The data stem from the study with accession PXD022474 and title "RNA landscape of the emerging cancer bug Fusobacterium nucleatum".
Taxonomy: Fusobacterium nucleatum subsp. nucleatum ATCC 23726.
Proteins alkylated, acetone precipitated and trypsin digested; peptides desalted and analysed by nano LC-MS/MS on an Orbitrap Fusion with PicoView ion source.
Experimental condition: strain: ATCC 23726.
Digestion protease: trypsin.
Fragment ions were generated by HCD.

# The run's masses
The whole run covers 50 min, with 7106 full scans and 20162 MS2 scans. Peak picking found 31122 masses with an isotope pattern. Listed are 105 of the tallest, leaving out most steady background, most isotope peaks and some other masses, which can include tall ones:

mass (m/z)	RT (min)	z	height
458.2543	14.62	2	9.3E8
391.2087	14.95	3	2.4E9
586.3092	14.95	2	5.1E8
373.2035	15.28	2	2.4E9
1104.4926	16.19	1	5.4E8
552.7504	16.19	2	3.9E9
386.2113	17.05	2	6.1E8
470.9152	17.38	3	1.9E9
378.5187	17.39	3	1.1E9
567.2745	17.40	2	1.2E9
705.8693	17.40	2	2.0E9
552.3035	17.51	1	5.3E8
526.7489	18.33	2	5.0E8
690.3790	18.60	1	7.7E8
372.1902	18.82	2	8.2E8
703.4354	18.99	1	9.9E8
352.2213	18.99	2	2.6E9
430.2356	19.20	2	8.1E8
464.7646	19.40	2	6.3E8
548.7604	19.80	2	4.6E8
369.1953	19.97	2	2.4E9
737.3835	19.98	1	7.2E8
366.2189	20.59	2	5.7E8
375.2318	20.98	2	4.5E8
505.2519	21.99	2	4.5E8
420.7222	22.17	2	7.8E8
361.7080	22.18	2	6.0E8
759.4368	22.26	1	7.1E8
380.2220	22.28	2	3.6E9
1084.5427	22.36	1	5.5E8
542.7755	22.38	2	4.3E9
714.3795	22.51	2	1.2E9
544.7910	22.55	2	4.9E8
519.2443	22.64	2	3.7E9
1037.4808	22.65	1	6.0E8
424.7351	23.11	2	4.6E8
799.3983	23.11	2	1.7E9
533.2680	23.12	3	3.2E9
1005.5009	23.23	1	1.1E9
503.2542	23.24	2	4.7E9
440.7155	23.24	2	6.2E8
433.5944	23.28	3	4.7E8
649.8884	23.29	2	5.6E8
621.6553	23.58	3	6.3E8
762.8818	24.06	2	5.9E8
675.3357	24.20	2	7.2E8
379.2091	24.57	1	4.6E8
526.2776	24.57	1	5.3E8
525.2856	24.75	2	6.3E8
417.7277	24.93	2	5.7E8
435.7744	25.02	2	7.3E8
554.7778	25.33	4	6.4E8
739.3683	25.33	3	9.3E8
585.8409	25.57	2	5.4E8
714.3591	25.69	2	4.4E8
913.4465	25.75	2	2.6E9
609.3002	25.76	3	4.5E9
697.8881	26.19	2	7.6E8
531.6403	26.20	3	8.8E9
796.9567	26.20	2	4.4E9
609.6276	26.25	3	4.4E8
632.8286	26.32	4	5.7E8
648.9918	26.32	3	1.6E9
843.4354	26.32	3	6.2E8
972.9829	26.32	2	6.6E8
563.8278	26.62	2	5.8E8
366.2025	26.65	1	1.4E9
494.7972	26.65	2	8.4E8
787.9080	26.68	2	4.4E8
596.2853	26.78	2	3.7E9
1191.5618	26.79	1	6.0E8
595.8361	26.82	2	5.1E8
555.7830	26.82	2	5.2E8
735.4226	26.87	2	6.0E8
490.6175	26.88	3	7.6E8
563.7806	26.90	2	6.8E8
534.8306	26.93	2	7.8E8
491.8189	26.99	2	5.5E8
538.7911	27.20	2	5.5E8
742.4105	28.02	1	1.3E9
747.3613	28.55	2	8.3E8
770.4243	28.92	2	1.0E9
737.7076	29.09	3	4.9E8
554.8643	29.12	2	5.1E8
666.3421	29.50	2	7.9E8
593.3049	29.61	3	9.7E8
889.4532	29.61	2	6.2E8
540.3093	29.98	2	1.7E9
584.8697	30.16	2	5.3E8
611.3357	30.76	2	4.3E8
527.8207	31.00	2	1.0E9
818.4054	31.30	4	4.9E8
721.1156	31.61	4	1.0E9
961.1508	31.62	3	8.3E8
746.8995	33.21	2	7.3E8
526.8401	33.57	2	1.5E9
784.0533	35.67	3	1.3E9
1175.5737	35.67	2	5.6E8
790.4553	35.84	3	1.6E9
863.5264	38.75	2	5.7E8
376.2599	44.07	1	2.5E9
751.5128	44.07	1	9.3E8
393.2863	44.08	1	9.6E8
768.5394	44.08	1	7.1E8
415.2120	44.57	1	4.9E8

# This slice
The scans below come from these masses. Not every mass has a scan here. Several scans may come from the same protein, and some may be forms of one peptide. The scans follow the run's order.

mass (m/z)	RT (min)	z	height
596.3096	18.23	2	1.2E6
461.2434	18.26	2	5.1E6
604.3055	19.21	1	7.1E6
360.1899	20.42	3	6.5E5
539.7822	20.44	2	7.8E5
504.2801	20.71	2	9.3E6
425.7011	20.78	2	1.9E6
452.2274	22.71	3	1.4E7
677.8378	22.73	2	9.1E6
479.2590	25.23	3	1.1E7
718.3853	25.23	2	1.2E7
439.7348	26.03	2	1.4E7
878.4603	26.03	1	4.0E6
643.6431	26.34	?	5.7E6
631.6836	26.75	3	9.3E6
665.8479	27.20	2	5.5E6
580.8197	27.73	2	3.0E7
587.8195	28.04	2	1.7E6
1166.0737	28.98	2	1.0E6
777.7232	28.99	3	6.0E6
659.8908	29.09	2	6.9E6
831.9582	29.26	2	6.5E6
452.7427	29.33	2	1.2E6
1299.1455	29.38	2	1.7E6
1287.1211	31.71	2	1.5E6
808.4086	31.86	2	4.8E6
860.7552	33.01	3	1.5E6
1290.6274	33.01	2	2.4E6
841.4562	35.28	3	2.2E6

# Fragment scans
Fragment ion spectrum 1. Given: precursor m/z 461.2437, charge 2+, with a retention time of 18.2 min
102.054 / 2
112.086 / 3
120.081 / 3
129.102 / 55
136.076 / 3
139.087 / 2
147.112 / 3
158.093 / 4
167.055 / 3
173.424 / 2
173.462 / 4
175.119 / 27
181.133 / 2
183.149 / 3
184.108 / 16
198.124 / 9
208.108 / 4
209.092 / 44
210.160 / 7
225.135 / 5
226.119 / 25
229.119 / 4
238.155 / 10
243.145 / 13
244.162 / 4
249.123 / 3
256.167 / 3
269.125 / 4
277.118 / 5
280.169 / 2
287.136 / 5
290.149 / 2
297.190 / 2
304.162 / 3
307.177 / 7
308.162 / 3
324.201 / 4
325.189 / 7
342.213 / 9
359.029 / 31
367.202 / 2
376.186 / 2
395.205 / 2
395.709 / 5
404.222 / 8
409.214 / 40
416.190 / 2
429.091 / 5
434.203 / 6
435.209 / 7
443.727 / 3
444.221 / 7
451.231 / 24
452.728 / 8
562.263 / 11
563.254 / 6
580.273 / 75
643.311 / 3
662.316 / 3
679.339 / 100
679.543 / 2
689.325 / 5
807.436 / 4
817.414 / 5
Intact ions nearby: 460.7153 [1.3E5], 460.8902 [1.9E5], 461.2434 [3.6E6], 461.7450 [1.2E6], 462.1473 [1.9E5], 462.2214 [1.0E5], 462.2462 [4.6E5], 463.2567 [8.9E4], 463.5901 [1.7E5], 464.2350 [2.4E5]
Proposed peptide: NKVEFER (99%)
Matched peaks:
mz,ion
102.054,Imm-E
112.086,Imm-R-NH3
120.081,Imm-F
158.093,y1-NH3
175.119,y1
225.135,b2-H2O
226.119,b2-NH3
229.119,internal-VE
243.145,b2
249.123,internal-EF-CO
277.118,internal-EF
287.136,y2-NH3
304.162,y2
324.201,b3-H2O
325.189,b3-NH3
342.213,b3
376.186,internal-VEF
395.709,y6-NH3²⁺
404.222,y6²⁺
434.203,y3-NH3
451.231,y3
452.728,parent-NH3²⁺
562.263,y4-H2O
580.273,y4
662.316,y5-NH3
679.339,y5
807.436,y6

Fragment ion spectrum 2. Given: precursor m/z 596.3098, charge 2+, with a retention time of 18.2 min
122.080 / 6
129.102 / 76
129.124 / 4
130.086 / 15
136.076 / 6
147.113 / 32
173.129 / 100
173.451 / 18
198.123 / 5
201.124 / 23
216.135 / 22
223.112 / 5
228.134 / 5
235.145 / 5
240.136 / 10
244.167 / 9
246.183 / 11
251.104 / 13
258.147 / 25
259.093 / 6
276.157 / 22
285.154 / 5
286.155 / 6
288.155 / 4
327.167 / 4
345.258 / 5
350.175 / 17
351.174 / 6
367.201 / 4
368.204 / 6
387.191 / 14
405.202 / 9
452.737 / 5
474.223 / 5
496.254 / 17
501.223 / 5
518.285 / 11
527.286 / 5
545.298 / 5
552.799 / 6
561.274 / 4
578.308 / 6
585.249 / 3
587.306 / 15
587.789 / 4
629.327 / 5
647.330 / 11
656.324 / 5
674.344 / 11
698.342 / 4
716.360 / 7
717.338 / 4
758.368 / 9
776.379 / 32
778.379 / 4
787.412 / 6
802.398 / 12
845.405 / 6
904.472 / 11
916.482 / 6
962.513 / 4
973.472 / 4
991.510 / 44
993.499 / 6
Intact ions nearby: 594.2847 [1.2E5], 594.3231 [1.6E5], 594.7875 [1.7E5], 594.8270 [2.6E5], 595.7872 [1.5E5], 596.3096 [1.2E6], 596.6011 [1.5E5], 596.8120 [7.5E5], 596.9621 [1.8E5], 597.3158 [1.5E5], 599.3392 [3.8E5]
Proposed peptide: SLSKEEIEEK (99%)
Matched peaks:
mz,ion
129.102,y1-H2O
130.086,y1-NH3
147.113,y1
173.129,a2
198.123,internal-SK-H2O
201.124,b2
216.135,internal-SK
258.147,y2-H2O
259.093,internal-EE
276.157,y2
288.155,b3
387.191,y3-H2O
405.202,y3
452.737,y7²⁺
474.223,internal-SKEE
496.254,y8²⁺
501.223,internal-EEIE
518.285,y4
527.286,b5-H2O
545.298,b5
552.799,y9²⁺
587.306,parent-H2O²⁺
629.327,y5-H2O
647.330,y5
656.324,b6-H2O
674.344,b6
758.368,y6-H2O
776.379,y6
787.412,b7
904.472,y7
916.482,b8
991.510,y8

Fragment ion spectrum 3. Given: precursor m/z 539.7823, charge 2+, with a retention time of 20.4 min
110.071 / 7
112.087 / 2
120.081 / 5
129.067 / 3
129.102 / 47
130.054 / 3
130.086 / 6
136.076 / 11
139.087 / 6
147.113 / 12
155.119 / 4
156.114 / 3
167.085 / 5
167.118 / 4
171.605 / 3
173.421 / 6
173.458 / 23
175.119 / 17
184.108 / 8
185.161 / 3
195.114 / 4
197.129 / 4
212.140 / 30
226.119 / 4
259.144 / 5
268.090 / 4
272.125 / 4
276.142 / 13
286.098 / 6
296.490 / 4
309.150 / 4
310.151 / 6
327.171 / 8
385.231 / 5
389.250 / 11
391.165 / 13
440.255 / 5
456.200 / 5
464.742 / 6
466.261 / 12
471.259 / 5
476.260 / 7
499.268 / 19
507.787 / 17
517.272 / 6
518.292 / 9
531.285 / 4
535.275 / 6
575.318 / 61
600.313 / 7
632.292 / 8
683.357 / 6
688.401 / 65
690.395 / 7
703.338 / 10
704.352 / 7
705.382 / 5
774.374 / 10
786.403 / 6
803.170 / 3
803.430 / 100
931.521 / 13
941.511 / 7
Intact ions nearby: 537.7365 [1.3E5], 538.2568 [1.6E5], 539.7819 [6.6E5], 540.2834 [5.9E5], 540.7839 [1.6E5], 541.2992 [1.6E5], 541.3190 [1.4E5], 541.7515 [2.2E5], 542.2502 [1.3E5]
Proposed peptide: M(+15.99)KDLGELTR (99%)
Matched peaks:
mz,ion
112.087,Imm-R-NH3
175.119,y1
212.140,b2-CH4SO
259.144,y2-NH3
276.142,b2
389.250,y3
391.165,b3
466.261,y8²⁺
507.787,parent-CH4SO²⁺
518.292,y4
575.318,y5
688.401,y6
786.403,y7-NH3
803.430,y7
931.521,y8

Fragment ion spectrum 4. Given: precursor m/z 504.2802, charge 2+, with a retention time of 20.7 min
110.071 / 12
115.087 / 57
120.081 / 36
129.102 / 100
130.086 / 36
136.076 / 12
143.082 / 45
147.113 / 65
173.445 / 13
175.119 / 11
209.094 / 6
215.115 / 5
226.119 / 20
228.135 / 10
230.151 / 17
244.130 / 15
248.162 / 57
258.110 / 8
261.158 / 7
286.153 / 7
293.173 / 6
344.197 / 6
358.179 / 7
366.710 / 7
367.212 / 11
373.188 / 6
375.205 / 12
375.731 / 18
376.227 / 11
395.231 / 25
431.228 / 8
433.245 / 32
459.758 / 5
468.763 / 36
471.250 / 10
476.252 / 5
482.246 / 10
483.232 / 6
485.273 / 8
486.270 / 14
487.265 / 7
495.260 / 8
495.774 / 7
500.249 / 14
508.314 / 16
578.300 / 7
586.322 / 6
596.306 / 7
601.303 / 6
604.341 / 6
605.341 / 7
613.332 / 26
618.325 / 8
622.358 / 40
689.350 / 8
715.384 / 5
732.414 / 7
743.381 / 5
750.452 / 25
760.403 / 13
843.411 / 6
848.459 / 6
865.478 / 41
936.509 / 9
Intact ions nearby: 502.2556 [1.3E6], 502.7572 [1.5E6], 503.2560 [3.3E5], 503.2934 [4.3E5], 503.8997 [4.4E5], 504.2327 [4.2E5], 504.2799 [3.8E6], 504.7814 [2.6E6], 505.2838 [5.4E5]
Proposed peptide: AADKNLFTK (99%)
Matched peaks:
mz,ion
115.087,a2
120.081,Imm-F
129.102,y1-H2O
130.086,y1-NH3
143.082,b2
147.113,y1
228.135,internal-NL
230.151,y2-H2O
244.130,internal-DK
248.162,y2
258.110,b3
261.158,internal-LF
375.205,internal-NLF
375.731,y6²⁺
395.231,y3
431.228,b8²⁺
433.245,y7²⁺
459.758,y8-H2O²⁺
468.763,y8²⁺
476.252,internal-NLFT
500.249,b5
508.314,y4
596.306,b6-NH3
613.332,b6
622.358,y5
743.381,b7-NH3
750.452,y6
760.403,b7
848.459,y7-NH3
865.478,y7

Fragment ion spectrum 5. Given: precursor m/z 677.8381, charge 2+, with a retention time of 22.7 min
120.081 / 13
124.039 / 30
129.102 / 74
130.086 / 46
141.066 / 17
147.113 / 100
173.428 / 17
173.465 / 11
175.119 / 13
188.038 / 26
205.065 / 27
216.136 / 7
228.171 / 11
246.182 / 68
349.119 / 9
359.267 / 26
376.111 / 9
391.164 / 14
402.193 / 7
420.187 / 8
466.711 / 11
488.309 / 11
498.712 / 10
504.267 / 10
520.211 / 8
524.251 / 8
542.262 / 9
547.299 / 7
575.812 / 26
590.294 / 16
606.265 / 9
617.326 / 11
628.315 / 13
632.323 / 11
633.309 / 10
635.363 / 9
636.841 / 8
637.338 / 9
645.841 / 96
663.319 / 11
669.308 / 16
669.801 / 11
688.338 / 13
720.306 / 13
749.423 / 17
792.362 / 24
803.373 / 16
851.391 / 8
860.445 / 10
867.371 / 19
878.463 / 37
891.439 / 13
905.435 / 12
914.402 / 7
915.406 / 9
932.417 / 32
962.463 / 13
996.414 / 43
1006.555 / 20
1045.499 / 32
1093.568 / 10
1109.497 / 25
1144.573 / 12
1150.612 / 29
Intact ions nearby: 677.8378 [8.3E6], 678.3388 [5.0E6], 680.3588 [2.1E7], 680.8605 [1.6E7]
Proposed peptide: GM(+15.99)GSKENFELVK (99%)
Matched peaks:
mz,ion
120.081,Imm-F
129.102,y1-H2O
130.086,y1-NH3
141.066,b2-CH4SO
147.113,y1
205.065,b2
216.136,internal-SK
228.171,y2-H2O
246.182,y2
349.119,b4
359.267,y3
391.164,internal-ENF
488.309,y4
498.712,b9²⁺
542.262,b6-CH4SO
547.299,y9²⁺
575.812,y10²⁺
606.265,b6
645.841,parent-CH4SO²⁺
720.306,b7
749.423,y6
803.373,b8-CH4SO
860.445,y7-H2O
867.371,b8
878.463,y7
932.417,b9-CH4SO
996.414,b9
1006.555,y8
1045.499,b10-CH4SO
1109.497,b10
1144.573,b11-CH4SO
1150.612,y10

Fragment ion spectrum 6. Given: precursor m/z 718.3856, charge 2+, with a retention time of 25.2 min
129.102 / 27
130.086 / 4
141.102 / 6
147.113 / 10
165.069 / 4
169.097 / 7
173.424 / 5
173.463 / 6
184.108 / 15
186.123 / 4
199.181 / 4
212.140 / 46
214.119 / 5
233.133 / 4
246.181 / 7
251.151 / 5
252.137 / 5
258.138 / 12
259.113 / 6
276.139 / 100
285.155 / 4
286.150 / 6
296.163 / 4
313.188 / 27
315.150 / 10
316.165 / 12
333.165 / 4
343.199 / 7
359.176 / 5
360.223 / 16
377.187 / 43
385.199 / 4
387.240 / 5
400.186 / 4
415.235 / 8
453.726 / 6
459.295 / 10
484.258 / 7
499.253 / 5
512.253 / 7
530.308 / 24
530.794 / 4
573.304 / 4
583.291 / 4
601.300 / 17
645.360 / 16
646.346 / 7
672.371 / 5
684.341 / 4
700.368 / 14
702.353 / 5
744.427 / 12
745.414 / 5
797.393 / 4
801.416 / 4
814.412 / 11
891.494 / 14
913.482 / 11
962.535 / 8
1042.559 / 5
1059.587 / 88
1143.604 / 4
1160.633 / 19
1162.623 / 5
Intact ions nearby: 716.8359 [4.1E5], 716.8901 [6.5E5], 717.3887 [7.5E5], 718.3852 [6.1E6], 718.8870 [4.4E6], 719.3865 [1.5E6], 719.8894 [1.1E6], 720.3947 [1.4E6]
Proposed peptide: M(+15.99)KTPAFVDAVNVK (99%)
Matched peaks:
mz,ion
129.102,y1-H2O
130.086,y1-NH3
141.102,internal-PA-CO
147.113,y1
169.097,internal-PA
186.123,internal-VN-CO
212.140,b2-CH4SO
214.119,internal-VN
246.181,y2
259.113,b2-NH3
276.139,b2
285.155,internal-AVN
313.188,b3-CH4SO
316.165,internal-PAF
343.199,y3-NH3
359.176,b3-H2O
360.223,y3
377.187,b3
400.186,internal-DAVN
415.235,internal-PAFV
453.726,b8²⁺
459.295,y4
601.300,internal-PAFVDA
645.360,y6
744.427,y7
891.494,y8
913.482,b9-CH4SO
962.535,y9
1042.559,y10-NH3
1059.587,y10
1143.604,y11-NH3
1160.633,y11

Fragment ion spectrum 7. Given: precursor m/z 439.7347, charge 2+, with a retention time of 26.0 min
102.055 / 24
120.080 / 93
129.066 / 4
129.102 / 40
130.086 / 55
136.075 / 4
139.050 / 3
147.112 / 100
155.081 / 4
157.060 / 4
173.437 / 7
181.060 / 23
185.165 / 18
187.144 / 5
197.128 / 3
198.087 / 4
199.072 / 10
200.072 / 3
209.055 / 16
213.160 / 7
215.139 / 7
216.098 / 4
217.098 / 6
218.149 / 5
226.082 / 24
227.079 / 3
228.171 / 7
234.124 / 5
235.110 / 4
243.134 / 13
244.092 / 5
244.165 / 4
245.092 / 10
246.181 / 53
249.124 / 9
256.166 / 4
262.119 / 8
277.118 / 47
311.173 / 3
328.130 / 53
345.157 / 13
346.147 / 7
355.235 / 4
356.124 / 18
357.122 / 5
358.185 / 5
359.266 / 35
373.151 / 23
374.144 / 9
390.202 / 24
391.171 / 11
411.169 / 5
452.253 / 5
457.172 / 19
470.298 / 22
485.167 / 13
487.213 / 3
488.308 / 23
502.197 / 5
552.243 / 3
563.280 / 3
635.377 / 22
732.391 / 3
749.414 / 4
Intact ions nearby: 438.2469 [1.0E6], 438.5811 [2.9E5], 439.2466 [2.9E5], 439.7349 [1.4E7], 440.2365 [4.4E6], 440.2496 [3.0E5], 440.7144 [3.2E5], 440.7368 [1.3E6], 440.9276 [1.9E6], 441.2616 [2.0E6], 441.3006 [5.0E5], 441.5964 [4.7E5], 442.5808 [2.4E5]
Against scan 5, this peptide measures about 476.21 Da lighter. Recurring here: that scan's y1, y2, y3, y4 and y6. Shifted by that mass: scan 5's b7 to 244.092 (b2 here).
Proposed peptide: ENFELVK (99%)
Matched peaks:
mz,ion
102.055,a1
120.080,Imm-F
129.102,y1-H2O
130.086,y1-NH3
147.112,y1
185.165,internal-LV-CO
213.160,internal-LV
215.139,internal-EL-CO
216.098,a2
226.082,b2-H2O
228.171,y2-H2O
234.124,internal-NF-CO
243.134,internal-EL
244.092,b2
246.181,y2
249.124,internal-FE-CO
262.119,internal-NF
277.118,internal-FE
359.266,y3
373.151,b3-H2O
390.202,internal-FEL
470.298,y4-H2O
488.308,y4
502.197,b4-H2O
635.377,y5
732.391,y6-NH3
749.414,y6

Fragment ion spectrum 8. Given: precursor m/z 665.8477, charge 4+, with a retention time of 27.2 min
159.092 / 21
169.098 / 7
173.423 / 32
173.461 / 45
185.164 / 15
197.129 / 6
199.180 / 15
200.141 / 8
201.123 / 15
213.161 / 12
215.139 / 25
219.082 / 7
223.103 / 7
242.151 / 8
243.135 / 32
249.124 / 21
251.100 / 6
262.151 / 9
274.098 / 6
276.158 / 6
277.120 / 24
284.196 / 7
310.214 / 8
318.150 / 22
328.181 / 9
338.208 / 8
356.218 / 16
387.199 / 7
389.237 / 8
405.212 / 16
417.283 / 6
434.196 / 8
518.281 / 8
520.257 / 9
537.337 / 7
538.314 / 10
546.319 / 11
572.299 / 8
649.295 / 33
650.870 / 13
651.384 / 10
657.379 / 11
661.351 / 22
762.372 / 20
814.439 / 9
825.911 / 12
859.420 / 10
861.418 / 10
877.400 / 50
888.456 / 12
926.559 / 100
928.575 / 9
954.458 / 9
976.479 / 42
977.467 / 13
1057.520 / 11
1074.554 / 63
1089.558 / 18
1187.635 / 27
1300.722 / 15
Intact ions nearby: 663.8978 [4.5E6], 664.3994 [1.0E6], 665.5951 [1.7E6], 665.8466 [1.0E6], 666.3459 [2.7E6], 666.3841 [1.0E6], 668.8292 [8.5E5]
Proposed peptide: ISKENNEQVM(+15.99)AVLIGENLDEAAKK selected as M+1 (90%)
Matched peaks:
mz,ion
201.123,b2
417.283,y4
546.319,y5
572.299,b5
650.870,y12²⁺
661.351,y6
1057.520,b19²⁺
1074.554,y10
1187.635,y11
1300.722,y12

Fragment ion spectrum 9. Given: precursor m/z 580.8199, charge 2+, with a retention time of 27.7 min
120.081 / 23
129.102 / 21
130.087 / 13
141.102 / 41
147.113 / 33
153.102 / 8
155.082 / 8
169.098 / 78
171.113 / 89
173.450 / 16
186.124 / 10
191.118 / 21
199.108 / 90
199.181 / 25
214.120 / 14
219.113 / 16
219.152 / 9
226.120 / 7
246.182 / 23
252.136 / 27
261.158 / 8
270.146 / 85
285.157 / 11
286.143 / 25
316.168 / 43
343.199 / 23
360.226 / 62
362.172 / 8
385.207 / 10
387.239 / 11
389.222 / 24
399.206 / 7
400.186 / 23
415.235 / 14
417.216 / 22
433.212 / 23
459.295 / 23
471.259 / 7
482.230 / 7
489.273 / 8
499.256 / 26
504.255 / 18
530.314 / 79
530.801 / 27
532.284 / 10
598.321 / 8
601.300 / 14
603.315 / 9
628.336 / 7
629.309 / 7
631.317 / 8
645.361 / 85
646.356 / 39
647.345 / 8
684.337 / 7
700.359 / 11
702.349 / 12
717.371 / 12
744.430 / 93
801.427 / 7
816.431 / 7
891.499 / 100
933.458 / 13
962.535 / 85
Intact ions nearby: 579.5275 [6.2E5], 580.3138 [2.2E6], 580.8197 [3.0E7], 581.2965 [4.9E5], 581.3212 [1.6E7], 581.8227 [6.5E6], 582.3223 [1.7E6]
Against scan 6, the neutral mass is about 275.13 Da lighter. The peaks in common include that scan's y1, y2, y3, y4, y6, y7, y8 and y9.
Proposed peptide: TPAFVDAVNVK (99%)
Matched peaks:
mz,ion
120.081,Imm-F
129.102,y1-H2O
130.087,y1-NH3
141.102,internal-PA-CO
147.113,y1
169.098,internal-PA
171.113,a2
186.124,internal-VN-CO
191.118,internal-AF-CO
199.108,b2
214.120,internal-VN
219.113,internal-AF
246.182,y2
252.136,b3-H2O
270.146,b3
285.157,internal-AVN
286.143,internal-VDA
316.168,internal-PAF
343.199,y3-NH3
360.226,y3
362.172,internal-FVD
389.222,a4
399.206,b4-H2O
400.186,internal-DAVN
415.235,internal-PAFV
417.216,b4
433.212,internal-AFVD
459.295,y4
601.300,internal-PAFVDA
603.315,a6
628.336,y6-NH3
631.317,b6
645.361,y6
684.337,b7-H2O
702.349,b7
744.430,y7
891.499,y8
962.535,y9

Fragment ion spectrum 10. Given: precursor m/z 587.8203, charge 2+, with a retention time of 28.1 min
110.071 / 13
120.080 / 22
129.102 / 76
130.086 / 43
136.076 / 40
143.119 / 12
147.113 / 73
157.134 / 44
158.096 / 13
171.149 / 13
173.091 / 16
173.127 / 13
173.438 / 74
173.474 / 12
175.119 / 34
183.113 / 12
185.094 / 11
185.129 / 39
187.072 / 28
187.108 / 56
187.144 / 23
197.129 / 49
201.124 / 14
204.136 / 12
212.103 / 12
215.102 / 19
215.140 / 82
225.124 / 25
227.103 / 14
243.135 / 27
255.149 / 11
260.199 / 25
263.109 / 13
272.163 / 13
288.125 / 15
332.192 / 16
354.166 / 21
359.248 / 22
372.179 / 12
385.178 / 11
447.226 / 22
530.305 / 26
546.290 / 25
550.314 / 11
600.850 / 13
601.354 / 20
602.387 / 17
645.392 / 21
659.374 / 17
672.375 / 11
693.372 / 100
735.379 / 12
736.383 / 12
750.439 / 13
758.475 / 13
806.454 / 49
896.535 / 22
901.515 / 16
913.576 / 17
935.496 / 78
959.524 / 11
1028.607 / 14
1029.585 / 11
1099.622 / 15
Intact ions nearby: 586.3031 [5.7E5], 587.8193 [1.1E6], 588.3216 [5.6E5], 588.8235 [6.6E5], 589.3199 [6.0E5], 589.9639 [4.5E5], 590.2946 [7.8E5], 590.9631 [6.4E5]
Proposed peptide: ETGELTLNLGK (90%)
Matched peaks:
mz,ion
129.102,y1-H2O
130.086,y1-NH3
147.113,y1
187.108,y2-NH3
204.136,y2
645.392,y6
758.475,y7

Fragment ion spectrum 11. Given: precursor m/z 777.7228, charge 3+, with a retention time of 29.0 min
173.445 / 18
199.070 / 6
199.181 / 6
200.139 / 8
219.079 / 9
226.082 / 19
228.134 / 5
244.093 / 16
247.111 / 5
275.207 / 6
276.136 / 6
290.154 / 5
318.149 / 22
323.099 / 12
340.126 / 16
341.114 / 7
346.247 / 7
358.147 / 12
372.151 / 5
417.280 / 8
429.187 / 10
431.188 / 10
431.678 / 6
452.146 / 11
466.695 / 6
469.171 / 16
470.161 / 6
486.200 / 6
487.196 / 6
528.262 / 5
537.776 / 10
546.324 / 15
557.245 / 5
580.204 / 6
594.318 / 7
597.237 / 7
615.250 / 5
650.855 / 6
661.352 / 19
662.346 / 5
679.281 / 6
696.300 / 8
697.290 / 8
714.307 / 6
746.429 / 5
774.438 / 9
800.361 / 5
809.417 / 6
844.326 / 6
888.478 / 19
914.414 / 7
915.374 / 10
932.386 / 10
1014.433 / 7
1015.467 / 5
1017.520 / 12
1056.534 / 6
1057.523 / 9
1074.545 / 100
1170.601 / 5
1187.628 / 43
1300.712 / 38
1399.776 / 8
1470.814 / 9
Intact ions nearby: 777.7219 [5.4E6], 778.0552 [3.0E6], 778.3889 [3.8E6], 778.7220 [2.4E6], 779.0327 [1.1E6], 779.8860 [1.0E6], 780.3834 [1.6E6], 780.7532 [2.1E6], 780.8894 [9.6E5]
Proposed peptide: ENNEQVM(+15.99)AVLIGENLDEAAKK (99%)
Matched peaks:
mz,ion
200.139,internal-AK
219.079,internal-M(+15.99)A
226.082,b2-H2O
228.134,internal-QV
244.093,b2
247.111,internal-VM(+15.99)
275.207,y2
318.149,internal-VM(+15.99)A
340.126,b3-H2O
346.247,y3
372.151,internal-NEQ
417.280,y4
469.171,b4-H2O
537.776,y10²⁺
546.324,y5
594.318,y11²⁺
650.855,y12²⁺
661.352,y6
696.300,b6-H2O
714.307,b6
774.438,y7
888.478,y8
932.386,b8
1017.520,y9
1056.534,y10-H2O
1057.523,y10-NH3
1074.545,y10
1170.601,y11-NH3
1187.628,y11
1300.712,y12
1399.776,y13
1470.814,y14

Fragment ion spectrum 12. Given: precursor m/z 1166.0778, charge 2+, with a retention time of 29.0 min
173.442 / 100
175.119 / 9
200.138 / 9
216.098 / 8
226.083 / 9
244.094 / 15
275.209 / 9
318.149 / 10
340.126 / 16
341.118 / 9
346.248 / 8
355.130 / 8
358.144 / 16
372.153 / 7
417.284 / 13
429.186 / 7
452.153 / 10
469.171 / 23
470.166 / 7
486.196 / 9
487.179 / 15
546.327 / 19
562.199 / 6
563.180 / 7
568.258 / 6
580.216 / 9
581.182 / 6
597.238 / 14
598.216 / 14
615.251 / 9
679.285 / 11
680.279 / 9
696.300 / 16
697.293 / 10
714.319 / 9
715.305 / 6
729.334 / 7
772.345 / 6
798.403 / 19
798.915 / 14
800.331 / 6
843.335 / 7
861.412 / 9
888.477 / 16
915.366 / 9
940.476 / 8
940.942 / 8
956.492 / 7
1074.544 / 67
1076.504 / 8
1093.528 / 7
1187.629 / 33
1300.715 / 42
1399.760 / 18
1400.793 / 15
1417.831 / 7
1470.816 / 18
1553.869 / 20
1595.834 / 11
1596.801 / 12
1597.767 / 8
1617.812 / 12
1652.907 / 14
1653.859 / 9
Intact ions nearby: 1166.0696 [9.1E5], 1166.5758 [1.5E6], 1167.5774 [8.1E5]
Same neutral mass as scan 11, at another charge and at about the same time. Shared peaks include scan 11's y3, y4, y5, y8, y10, y11, y12 and y14.
Proposed peptide: ENNEQVM(+15.99)AVLIGENLDEAAKK (99%)
Matched peaks:
mz,ion
200.138,internal-AK
216.098,a2
226.083,b2-H2O
244.094,b2
275.209,y2
318.149,internal-VM(+15.99)A
340.126,b3-H2O
346.248,y3
372.153,internal-NEQ
417.284,y4
469.171,b4-H2O
486.196,internal-NNEQ
487.179,b4
546.327,y5
597.238,b5-H2O
598.216,b5-NH3
696.300,b6-H2O
714.319,b6
843.335,b7-H2O
888.477,y8
915.366,b8-NH3
1074.544,y10
1187.629,y11
1300.715,y12
1470.816,y14

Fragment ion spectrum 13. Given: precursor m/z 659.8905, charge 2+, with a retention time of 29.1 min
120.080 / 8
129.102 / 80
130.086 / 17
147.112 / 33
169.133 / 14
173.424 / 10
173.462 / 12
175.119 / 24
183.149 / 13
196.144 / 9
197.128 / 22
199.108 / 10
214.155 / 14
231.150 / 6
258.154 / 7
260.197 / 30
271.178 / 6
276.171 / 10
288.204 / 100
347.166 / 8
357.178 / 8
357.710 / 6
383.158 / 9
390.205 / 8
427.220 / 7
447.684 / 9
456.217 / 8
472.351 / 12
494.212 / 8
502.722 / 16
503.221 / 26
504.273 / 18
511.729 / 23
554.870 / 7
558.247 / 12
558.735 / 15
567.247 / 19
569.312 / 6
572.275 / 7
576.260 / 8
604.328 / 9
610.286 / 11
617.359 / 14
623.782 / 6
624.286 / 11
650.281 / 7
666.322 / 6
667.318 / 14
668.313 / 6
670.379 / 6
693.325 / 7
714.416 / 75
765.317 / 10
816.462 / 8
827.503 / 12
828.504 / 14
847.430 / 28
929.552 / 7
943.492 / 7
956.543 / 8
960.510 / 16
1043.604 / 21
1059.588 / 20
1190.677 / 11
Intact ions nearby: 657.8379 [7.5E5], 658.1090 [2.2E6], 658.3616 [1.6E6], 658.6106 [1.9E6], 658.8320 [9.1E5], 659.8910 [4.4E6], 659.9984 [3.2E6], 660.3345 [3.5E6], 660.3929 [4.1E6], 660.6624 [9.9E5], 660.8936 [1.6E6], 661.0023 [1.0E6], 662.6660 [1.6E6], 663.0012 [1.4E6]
Proposed peptide: KFNTLQDLVIK (99%)
Matched peaks:
mz,ion
120.080,Imm-F
129.102,y1-H2O
130.086,y1-NH3
147.112,y1
260.197,y2
276.171,b2
357.178,internal-LQD
472.351,y4
828.504,y7
847.430,b7
929.552,y8
943.492,b8-NH3
960.510,b8
1043.604,y9
1059.588,b9
1190.677,y10

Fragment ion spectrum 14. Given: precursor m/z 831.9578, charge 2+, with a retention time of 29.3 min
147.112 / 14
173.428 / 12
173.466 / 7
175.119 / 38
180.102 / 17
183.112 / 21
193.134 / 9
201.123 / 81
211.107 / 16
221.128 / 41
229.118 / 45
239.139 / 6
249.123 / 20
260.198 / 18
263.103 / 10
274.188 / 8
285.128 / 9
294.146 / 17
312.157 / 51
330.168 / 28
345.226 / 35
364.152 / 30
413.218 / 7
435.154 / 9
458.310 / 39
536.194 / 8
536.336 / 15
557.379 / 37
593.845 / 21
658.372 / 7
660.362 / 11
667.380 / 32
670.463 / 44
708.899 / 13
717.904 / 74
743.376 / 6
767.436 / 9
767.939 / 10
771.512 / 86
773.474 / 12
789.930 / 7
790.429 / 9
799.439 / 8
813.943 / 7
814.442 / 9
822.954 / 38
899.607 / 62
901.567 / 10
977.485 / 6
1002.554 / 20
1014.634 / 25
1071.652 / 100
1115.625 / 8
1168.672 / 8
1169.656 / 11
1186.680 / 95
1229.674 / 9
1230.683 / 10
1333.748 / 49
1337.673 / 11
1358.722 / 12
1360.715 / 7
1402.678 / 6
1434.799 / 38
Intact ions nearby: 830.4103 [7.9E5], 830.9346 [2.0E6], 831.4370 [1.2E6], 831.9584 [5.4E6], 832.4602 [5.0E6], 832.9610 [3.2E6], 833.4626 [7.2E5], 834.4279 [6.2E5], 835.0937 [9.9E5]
Proposed peptide: EVTFDGDKTLVIAVR (99%)
Matched peaks:
mz,ion
175.119,y1
201.123,a2
211.107,b2-H2O
221.128,internal-TF-CO
229.118,b2
249.123,internal-TF
263.103,internal-FD
274.188,y2
312.157,b3-H2O
330.168,b3
345.226,y3
364.152,internal-TFD
435.154,internal-FDGD
458.310,y4
536.336,y10²⁺
557.379,y5
593.845,y11²⁺
658.372,y12-H2O²⁺
667.380,y12²⁺
670.463,y6
708.899,y13-H2O²⁺
717.904,y13²⁺
767.436,y14²⁺
767.939,y14²⁺+i
771.512,y7
822.954,parent-H2O²⁺
899.607,y8
1014.634,y9
1071.652,y10
1168.672,y11-H2O
1169.656,y11-NH3
1186.680,y11
1333.748,y12
1434.799,y13

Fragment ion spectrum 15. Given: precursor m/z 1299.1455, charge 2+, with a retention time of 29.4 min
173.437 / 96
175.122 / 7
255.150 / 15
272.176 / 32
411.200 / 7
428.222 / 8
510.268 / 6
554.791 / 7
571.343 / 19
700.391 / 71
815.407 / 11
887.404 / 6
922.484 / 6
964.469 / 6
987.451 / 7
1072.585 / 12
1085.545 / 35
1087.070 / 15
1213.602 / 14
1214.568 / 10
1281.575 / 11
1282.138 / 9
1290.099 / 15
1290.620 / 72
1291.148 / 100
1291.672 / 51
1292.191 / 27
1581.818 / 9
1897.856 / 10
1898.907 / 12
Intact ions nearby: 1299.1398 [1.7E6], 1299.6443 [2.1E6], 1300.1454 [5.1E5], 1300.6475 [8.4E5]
Proposed peptide: QLADVC(+57.02)GGVVGATRPATEDEWIPR (90%)
Matched peaks:
mz,ion
175.122,y1
255.150,y2-NH3
272.176,y2
411.200,b4-NH3
428.222,b4
510.268,b5-NH3
571.343,y4
700.391,y5
815.407,y6
1085.545,y20²⁺
1213.602,y10

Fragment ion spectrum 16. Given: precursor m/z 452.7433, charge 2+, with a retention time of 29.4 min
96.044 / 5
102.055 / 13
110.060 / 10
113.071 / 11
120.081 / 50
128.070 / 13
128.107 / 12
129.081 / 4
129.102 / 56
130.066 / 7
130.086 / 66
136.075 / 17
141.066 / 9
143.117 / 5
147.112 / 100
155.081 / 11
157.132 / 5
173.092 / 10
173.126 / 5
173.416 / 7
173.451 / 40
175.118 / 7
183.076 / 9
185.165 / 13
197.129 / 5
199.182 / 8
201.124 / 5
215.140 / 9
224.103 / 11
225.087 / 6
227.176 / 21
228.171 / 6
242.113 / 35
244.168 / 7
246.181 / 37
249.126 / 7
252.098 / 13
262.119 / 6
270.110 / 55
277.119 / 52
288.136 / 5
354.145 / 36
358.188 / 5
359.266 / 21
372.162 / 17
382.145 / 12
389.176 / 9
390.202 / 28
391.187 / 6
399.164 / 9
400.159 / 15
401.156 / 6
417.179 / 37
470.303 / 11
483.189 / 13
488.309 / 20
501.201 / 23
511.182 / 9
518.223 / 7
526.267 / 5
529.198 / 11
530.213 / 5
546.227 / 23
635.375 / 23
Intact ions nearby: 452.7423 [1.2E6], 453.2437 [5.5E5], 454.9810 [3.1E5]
Against scan 7, the neutral mass is about 26.02 Da heavier. The peaks in common include that scan's y1, y2, y3, y4 and y5. Moved by the same mass: that scan's b2 to 270.110.
Proposed peptide: (+26.02)-ENFELVK (90%)
Matched peaks:
mz,ion
102.055,Imm-E
120.081,Imm-F
128.070,a1
129.102,y1-H2O
130.086,y1-NH3
147.112,y1
228.171,y2-H2O
242.113,a2
246.181,y2
252.098,b2-H2O
262.119,internal-NF
270.110,b2
277.119,internal-FE
359.266,y3
390.202,internal-FEL
399.164,b3-H2O
417.179,b3
470.303,y4-H2O
488.309,y4
518.223,a4
529.198,b4-NH3
546.227,b4
635.375,y5

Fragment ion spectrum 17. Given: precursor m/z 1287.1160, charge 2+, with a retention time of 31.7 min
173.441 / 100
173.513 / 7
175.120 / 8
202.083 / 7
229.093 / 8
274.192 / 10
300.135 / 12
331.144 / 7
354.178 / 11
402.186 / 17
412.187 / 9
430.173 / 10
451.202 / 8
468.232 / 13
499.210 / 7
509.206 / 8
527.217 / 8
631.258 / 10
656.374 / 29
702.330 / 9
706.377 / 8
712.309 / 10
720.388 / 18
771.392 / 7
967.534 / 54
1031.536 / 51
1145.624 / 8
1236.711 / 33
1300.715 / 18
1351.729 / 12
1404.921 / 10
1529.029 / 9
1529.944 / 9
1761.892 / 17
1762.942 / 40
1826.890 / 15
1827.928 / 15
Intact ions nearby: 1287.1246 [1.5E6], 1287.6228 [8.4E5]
Proposed peptide: GGNAFNSVPNEAN(+0.98)GVIPVDM(+15.99)LGEVR (55%); GGNAFN(+0.98)SVPNEANGVIPVDM(+15.99)LGEVR (20%); GGNAFNSVPN(+0.98)EANGVIPVDM(+15.99)LGEVR (15%)
Matched peaks for the first candidate:
mz,ion
175.120,y1
229.093,b3
274.192,y2
300.135,b4
412.187,internal-PNEA
430.173,b5-NH3
527.217,internal-PNEAN(+0.98)
631.258,b7-NH3
720.388,y6
967.534,y9-CH4SO
1031.536,y9
1236.711,y12-CH4SO
1300.715,y12

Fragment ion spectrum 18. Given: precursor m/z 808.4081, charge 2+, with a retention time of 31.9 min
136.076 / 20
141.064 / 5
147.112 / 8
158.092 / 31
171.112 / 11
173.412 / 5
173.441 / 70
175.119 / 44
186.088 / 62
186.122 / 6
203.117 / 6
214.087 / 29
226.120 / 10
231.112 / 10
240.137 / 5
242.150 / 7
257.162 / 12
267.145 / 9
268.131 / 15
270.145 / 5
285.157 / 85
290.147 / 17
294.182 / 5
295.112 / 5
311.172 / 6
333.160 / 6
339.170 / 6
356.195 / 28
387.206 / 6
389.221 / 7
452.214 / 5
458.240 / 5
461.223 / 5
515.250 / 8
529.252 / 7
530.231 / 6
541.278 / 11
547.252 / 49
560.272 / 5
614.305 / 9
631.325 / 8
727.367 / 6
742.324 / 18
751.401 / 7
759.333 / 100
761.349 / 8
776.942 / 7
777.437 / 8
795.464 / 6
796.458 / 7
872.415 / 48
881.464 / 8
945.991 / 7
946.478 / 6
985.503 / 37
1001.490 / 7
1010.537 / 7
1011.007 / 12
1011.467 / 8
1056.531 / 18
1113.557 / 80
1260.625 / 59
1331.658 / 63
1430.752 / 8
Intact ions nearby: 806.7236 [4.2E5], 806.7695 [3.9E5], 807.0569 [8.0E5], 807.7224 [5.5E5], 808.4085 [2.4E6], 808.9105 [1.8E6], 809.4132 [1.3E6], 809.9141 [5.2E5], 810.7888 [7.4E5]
Proposed peptide: NAVAFGALLPDQEDR (99%)
Matched peaks:
mz,ion
158.092,a2
171.112,internal-AV
175.119,y1
186.088,b2
242.150,internal-AVA
257.162,a3
267.145,b3-H2O
268.131,b3-NH3
285.157,b3
290.147,y2
339.170,b4-NH3
356.195,b4
389.221,internal-AVAF
547.252,y4
614.305,b7-NH3
631.325,b7
727.367,b8-NH3
759.333,y6
872.415,y7
985.503,y8
1056.531,y9
1113.557,y10
1260.625,y11
1331.658,y12
1430.752,y13

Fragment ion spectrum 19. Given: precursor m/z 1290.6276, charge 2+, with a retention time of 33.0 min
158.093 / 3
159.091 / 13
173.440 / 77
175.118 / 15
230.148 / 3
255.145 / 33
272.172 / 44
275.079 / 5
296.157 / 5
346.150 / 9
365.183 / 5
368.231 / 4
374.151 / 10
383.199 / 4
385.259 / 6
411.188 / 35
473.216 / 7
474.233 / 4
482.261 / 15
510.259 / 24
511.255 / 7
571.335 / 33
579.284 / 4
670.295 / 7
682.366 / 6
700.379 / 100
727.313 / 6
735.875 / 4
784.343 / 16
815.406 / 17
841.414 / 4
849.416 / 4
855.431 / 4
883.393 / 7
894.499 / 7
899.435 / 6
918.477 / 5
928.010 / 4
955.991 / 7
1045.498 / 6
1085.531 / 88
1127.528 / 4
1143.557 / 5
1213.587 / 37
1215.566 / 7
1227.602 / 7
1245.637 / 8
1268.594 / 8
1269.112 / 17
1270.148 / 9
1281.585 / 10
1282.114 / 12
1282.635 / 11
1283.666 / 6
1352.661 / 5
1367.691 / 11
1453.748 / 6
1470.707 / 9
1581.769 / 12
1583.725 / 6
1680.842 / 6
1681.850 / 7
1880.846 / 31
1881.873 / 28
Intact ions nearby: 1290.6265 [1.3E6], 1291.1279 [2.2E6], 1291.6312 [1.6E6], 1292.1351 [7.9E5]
Relative to scan 15, the neutral mass is about 17.04 Da lighter. Recurring here: scan 15's y1, y2, y4, y5, y6, y10 and y20²⁺. Moved by the same mass: scan 15's b4 to 411.188.
Proposed peptide: (-17.03)-QLADVC(+57.02)GGVVGATRPATEDEWIPR (99%)
Matched peaks:
mz,ion
158.093,y1-NH3
159.091,Imm-W
175.118,y1
255.145,y2-NH3
272.172,y2
275.079,internal-C(+57.02)GG
296.157,b3
368.231,y3-NH3
374.151,internal-VC(+57.02)GG
385.259,y3
411.188,b4
482.261,a5
510.259,b5
571.335,y4
670.295,b6
682.366,y5-H2O
700.379,y5
727.313,b7
735.875,y12²⁺
784.343,b8
815.406,y6
883.393,b9
918.477,y17-H2O²⁺
955.991,y18²⁺
1045.498,y8
1085.531,y20²⁺
1213.587,y10
1282.114,parent-NH3²⁺
1352.661,y11-NH3
1367.691,b14
1470.707,y12
1581.769,y14-NH3
1680.842,y15-NH3
1681.850,y15-NH3+i
1880.846,b19

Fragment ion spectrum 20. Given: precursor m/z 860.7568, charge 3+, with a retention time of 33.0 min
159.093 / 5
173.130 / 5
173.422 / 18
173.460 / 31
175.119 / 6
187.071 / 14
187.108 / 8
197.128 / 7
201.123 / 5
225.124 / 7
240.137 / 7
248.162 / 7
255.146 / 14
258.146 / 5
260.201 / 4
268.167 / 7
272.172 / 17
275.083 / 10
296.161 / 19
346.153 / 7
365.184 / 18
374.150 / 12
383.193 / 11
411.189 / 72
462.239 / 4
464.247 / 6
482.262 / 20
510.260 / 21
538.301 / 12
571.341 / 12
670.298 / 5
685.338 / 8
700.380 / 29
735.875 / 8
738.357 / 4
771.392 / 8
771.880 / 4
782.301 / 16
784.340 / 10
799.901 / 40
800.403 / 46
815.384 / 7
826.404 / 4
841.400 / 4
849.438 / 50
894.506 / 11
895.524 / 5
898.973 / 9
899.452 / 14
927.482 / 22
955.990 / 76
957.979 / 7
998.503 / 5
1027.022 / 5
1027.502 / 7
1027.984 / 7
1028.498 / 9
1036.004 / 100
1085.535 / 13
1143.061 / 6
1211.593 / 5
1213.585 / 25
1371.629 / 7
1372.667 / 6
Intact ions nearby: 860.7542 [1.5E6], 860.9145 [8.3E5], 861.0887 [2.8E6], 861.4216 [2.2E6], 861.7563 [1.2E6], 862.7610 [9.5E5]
Same neutral mass as scan 19, in a different charge state and at about the same time. Shared peaks include that scan's y1, y2, y4, y5, y10, y12²⁺, y18²⁺ and y20²⁺.
Proposed peptide: (-17.03)-QLADVC(+57.02)GGVVGATRPATEDEWIPR (99%)
Matched peaks:
mz,ion
159.093,Imm-W
175.119,y1
187.071,internal-AD
197.128,a2
225.124,b2
255.146,y2-NH3
268.167,a3
272.172,y2
275.083,internal-C(+57.02)GG
296.161,b3
374.150,internal-VC(+57.02)GG
383.193,a4
411.189,b4
482.262,a5
510.260,b5
571.341,y4
670.298,b6
685.338,y11²⁺
700.380,y5
735.875,y12²⁺
771.392,y13²⁺
784.340,b8
799.901,y14²⁺
800.403,y14²⁺+i
849.438,y15²⁺
898.973,y16²⁺
927.482,y17²⁺
955.990,y18²⁺
1027.502,y8-H2O
1028.498,y8-H2O+i
1036.004,y19²⁺
1085.535,y20²⁺
1143.061,y21²⁺
1211.593,b13
1213.585,y10

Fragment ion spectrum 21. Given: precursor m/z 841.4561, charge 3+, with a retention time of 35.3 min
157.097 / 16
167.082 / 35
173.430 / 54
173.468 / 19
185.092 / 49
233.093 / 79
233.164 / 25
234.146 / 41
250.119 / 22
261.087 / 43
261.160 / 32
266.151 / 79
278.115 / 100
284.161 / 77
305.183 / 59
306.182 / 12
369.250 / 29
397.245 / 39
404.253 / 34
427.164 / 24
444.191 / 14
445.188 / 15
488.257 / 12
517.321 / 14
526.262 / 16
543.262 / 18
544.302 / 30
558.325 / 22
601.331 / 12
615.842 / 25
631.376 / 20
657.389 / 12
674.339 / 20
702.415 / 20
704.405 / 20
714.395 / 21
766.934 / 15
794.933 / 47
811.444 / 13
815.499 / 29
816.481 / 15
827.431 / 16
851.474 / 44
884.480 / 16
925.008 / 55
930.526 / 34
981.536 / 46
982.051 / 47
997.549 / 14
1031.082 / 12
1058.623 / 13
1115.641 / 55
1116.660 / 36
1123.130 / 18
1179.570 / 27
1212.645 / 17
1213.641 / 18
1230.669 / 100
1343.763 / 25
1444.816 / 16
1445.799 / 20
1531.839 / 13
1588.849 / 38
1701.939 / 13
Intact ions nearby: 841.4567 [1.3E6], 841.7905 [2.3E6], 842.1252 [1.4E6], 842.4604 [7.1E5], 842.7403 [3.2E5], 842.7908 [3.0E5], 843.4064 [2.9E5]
Proposed peptide: YNPSVIFLGSTIN(+0.98)GKDLANIVASK (70%); YNPSVIFLGSTLN(+0.98)GKDLANIVASK (30%)
Matched peaks for the first candidate:
mz,ion
157.097,internal-PS-CO
167.082,internal-PS-H2O
185.092,internal-PS
233.164,internal-IF-CO
234.146,y2
250.119,a2
261.087,b2-NH3
261.160,internal-IF
266.151,internal-PSV-H2O
278.115,b2
284.161,internal-PSV
305.183,y3
397.245,internal-PSVI
404.253,y4
444.191,b4-H2O
543.262,b5-H2O
558.325,y11²⁺
615.842,y12²⁺
631.376,y6
702.415,y7
714.395,y14-NH3²⁺
794.933,y16²⁺
815.499,y8
851.474,y17²⁺
925.008,y18²⁺
930.526,y9
1031.082,y20²⁺
1058.623,y10
1115.641,y11
1123.130,y22²⁺
1212.645,y12-H2O
1213.641,y12-NH3
1230.669,y12
1343.763,y13
1444.816,y14
1531.839,y15
1588.849,y16
1701.939,y17

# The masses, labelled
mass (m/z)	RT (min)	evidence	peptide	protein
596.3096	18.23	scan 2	SLSKEEIEEK	gltX
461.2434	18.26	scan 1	NKVEFER	pepD2
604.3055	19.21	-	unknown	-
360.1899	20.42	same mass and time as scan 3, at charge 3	M(+15.99)KDLGELTR	gltX
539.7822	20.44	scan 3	M(+15.99)KDLGELTR	gltX
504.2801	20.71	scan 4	AADKNLFTK	etfA
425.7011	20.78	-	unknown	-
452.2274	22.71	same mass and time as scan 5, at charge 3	GM(+15.99)GSKENFELVK	etfA
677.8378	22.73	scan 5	GM(+15.99)GSKENFELVK	etfA
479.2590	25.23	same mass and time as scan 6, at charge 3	M(+15.99)KTPAFVDAVNVK	etfA
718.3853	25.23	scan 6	M(+15.99)KTPAFVDAVNVK	etfA
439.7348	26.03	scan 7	ENFELVK	etfA
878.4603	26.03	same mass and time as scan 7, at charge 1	ENFELVK	etfA
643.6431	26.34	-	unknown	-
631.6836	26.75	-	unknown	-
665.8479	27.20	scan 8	ISKENNEQVM(+15.99)AVLIGENLDEAAKK selected as M+1	etfA
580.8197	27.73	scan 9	TPAFVDAVNVK	etfA
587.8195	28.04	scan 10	ETGELTLNLGK	pepD2
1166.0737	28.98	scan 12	ENNEQVM(+15.99)AVLIGENLDEAAKK	etfA
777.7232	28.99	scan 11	ENNEQVM(+15.99)AVLIGENLDEAAKK	etfA
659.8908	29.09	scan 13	KFNTLQDLVIK	pepD2
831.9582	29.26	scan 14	EVTFDGDKTLVIAVR	etfA
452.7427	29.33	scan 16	(+26.02)-ENFELVK	etfA
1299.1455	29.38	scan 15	QLADVC(+57.02)GGVVGATRPATEDEWIPR	etfA
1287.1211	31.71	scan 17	GGNAFNSVPNEAN(+0.98)GVIPVDM(+15.99)LGEVR (uncertain)	pepD2
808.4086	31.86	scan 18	NAVAFGALLPDQEDR	pepD2
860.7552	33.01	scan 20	(-17.03)-QLADVC(+57.02)GGVVGATRPATEDEWIPR	etfA
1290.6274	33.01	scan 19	(-17.03)-QLADVC(+57.02)GGVVGATRPATEDEWIPR	etfA
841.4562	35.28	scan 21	YNPSVIFLGSTIN(+0.98)GKDLANIVASK (I or L uncertain)	etfA

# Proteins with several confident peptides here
- Scans 1, 10, 13, 17 and 18: 5 peptides of Putative dipeptidase (pepD2, D5RFX7). These scans cover residues 194-229, 232-238, 309-319 and 409-423 of its 452 residues.
- Scans 2 and 3: 2 peptides of Glutamate--tRNA ligase (gltX, Q8RDZ8). These scans cover residues 141-150 and 333-341 of its 510 residues.
- Scans 4, 5, 6, 7, 8, 9, 11, 12, 14, 15, 16, 19, 20 and 21: 10 peptides of Electron transfer flavoprotein FAD-binding domain protein (etfA, D5REL1). These scans cover residues 30-53, 86-122, 142-156, 178-186 and 212-247 of its 323 residues.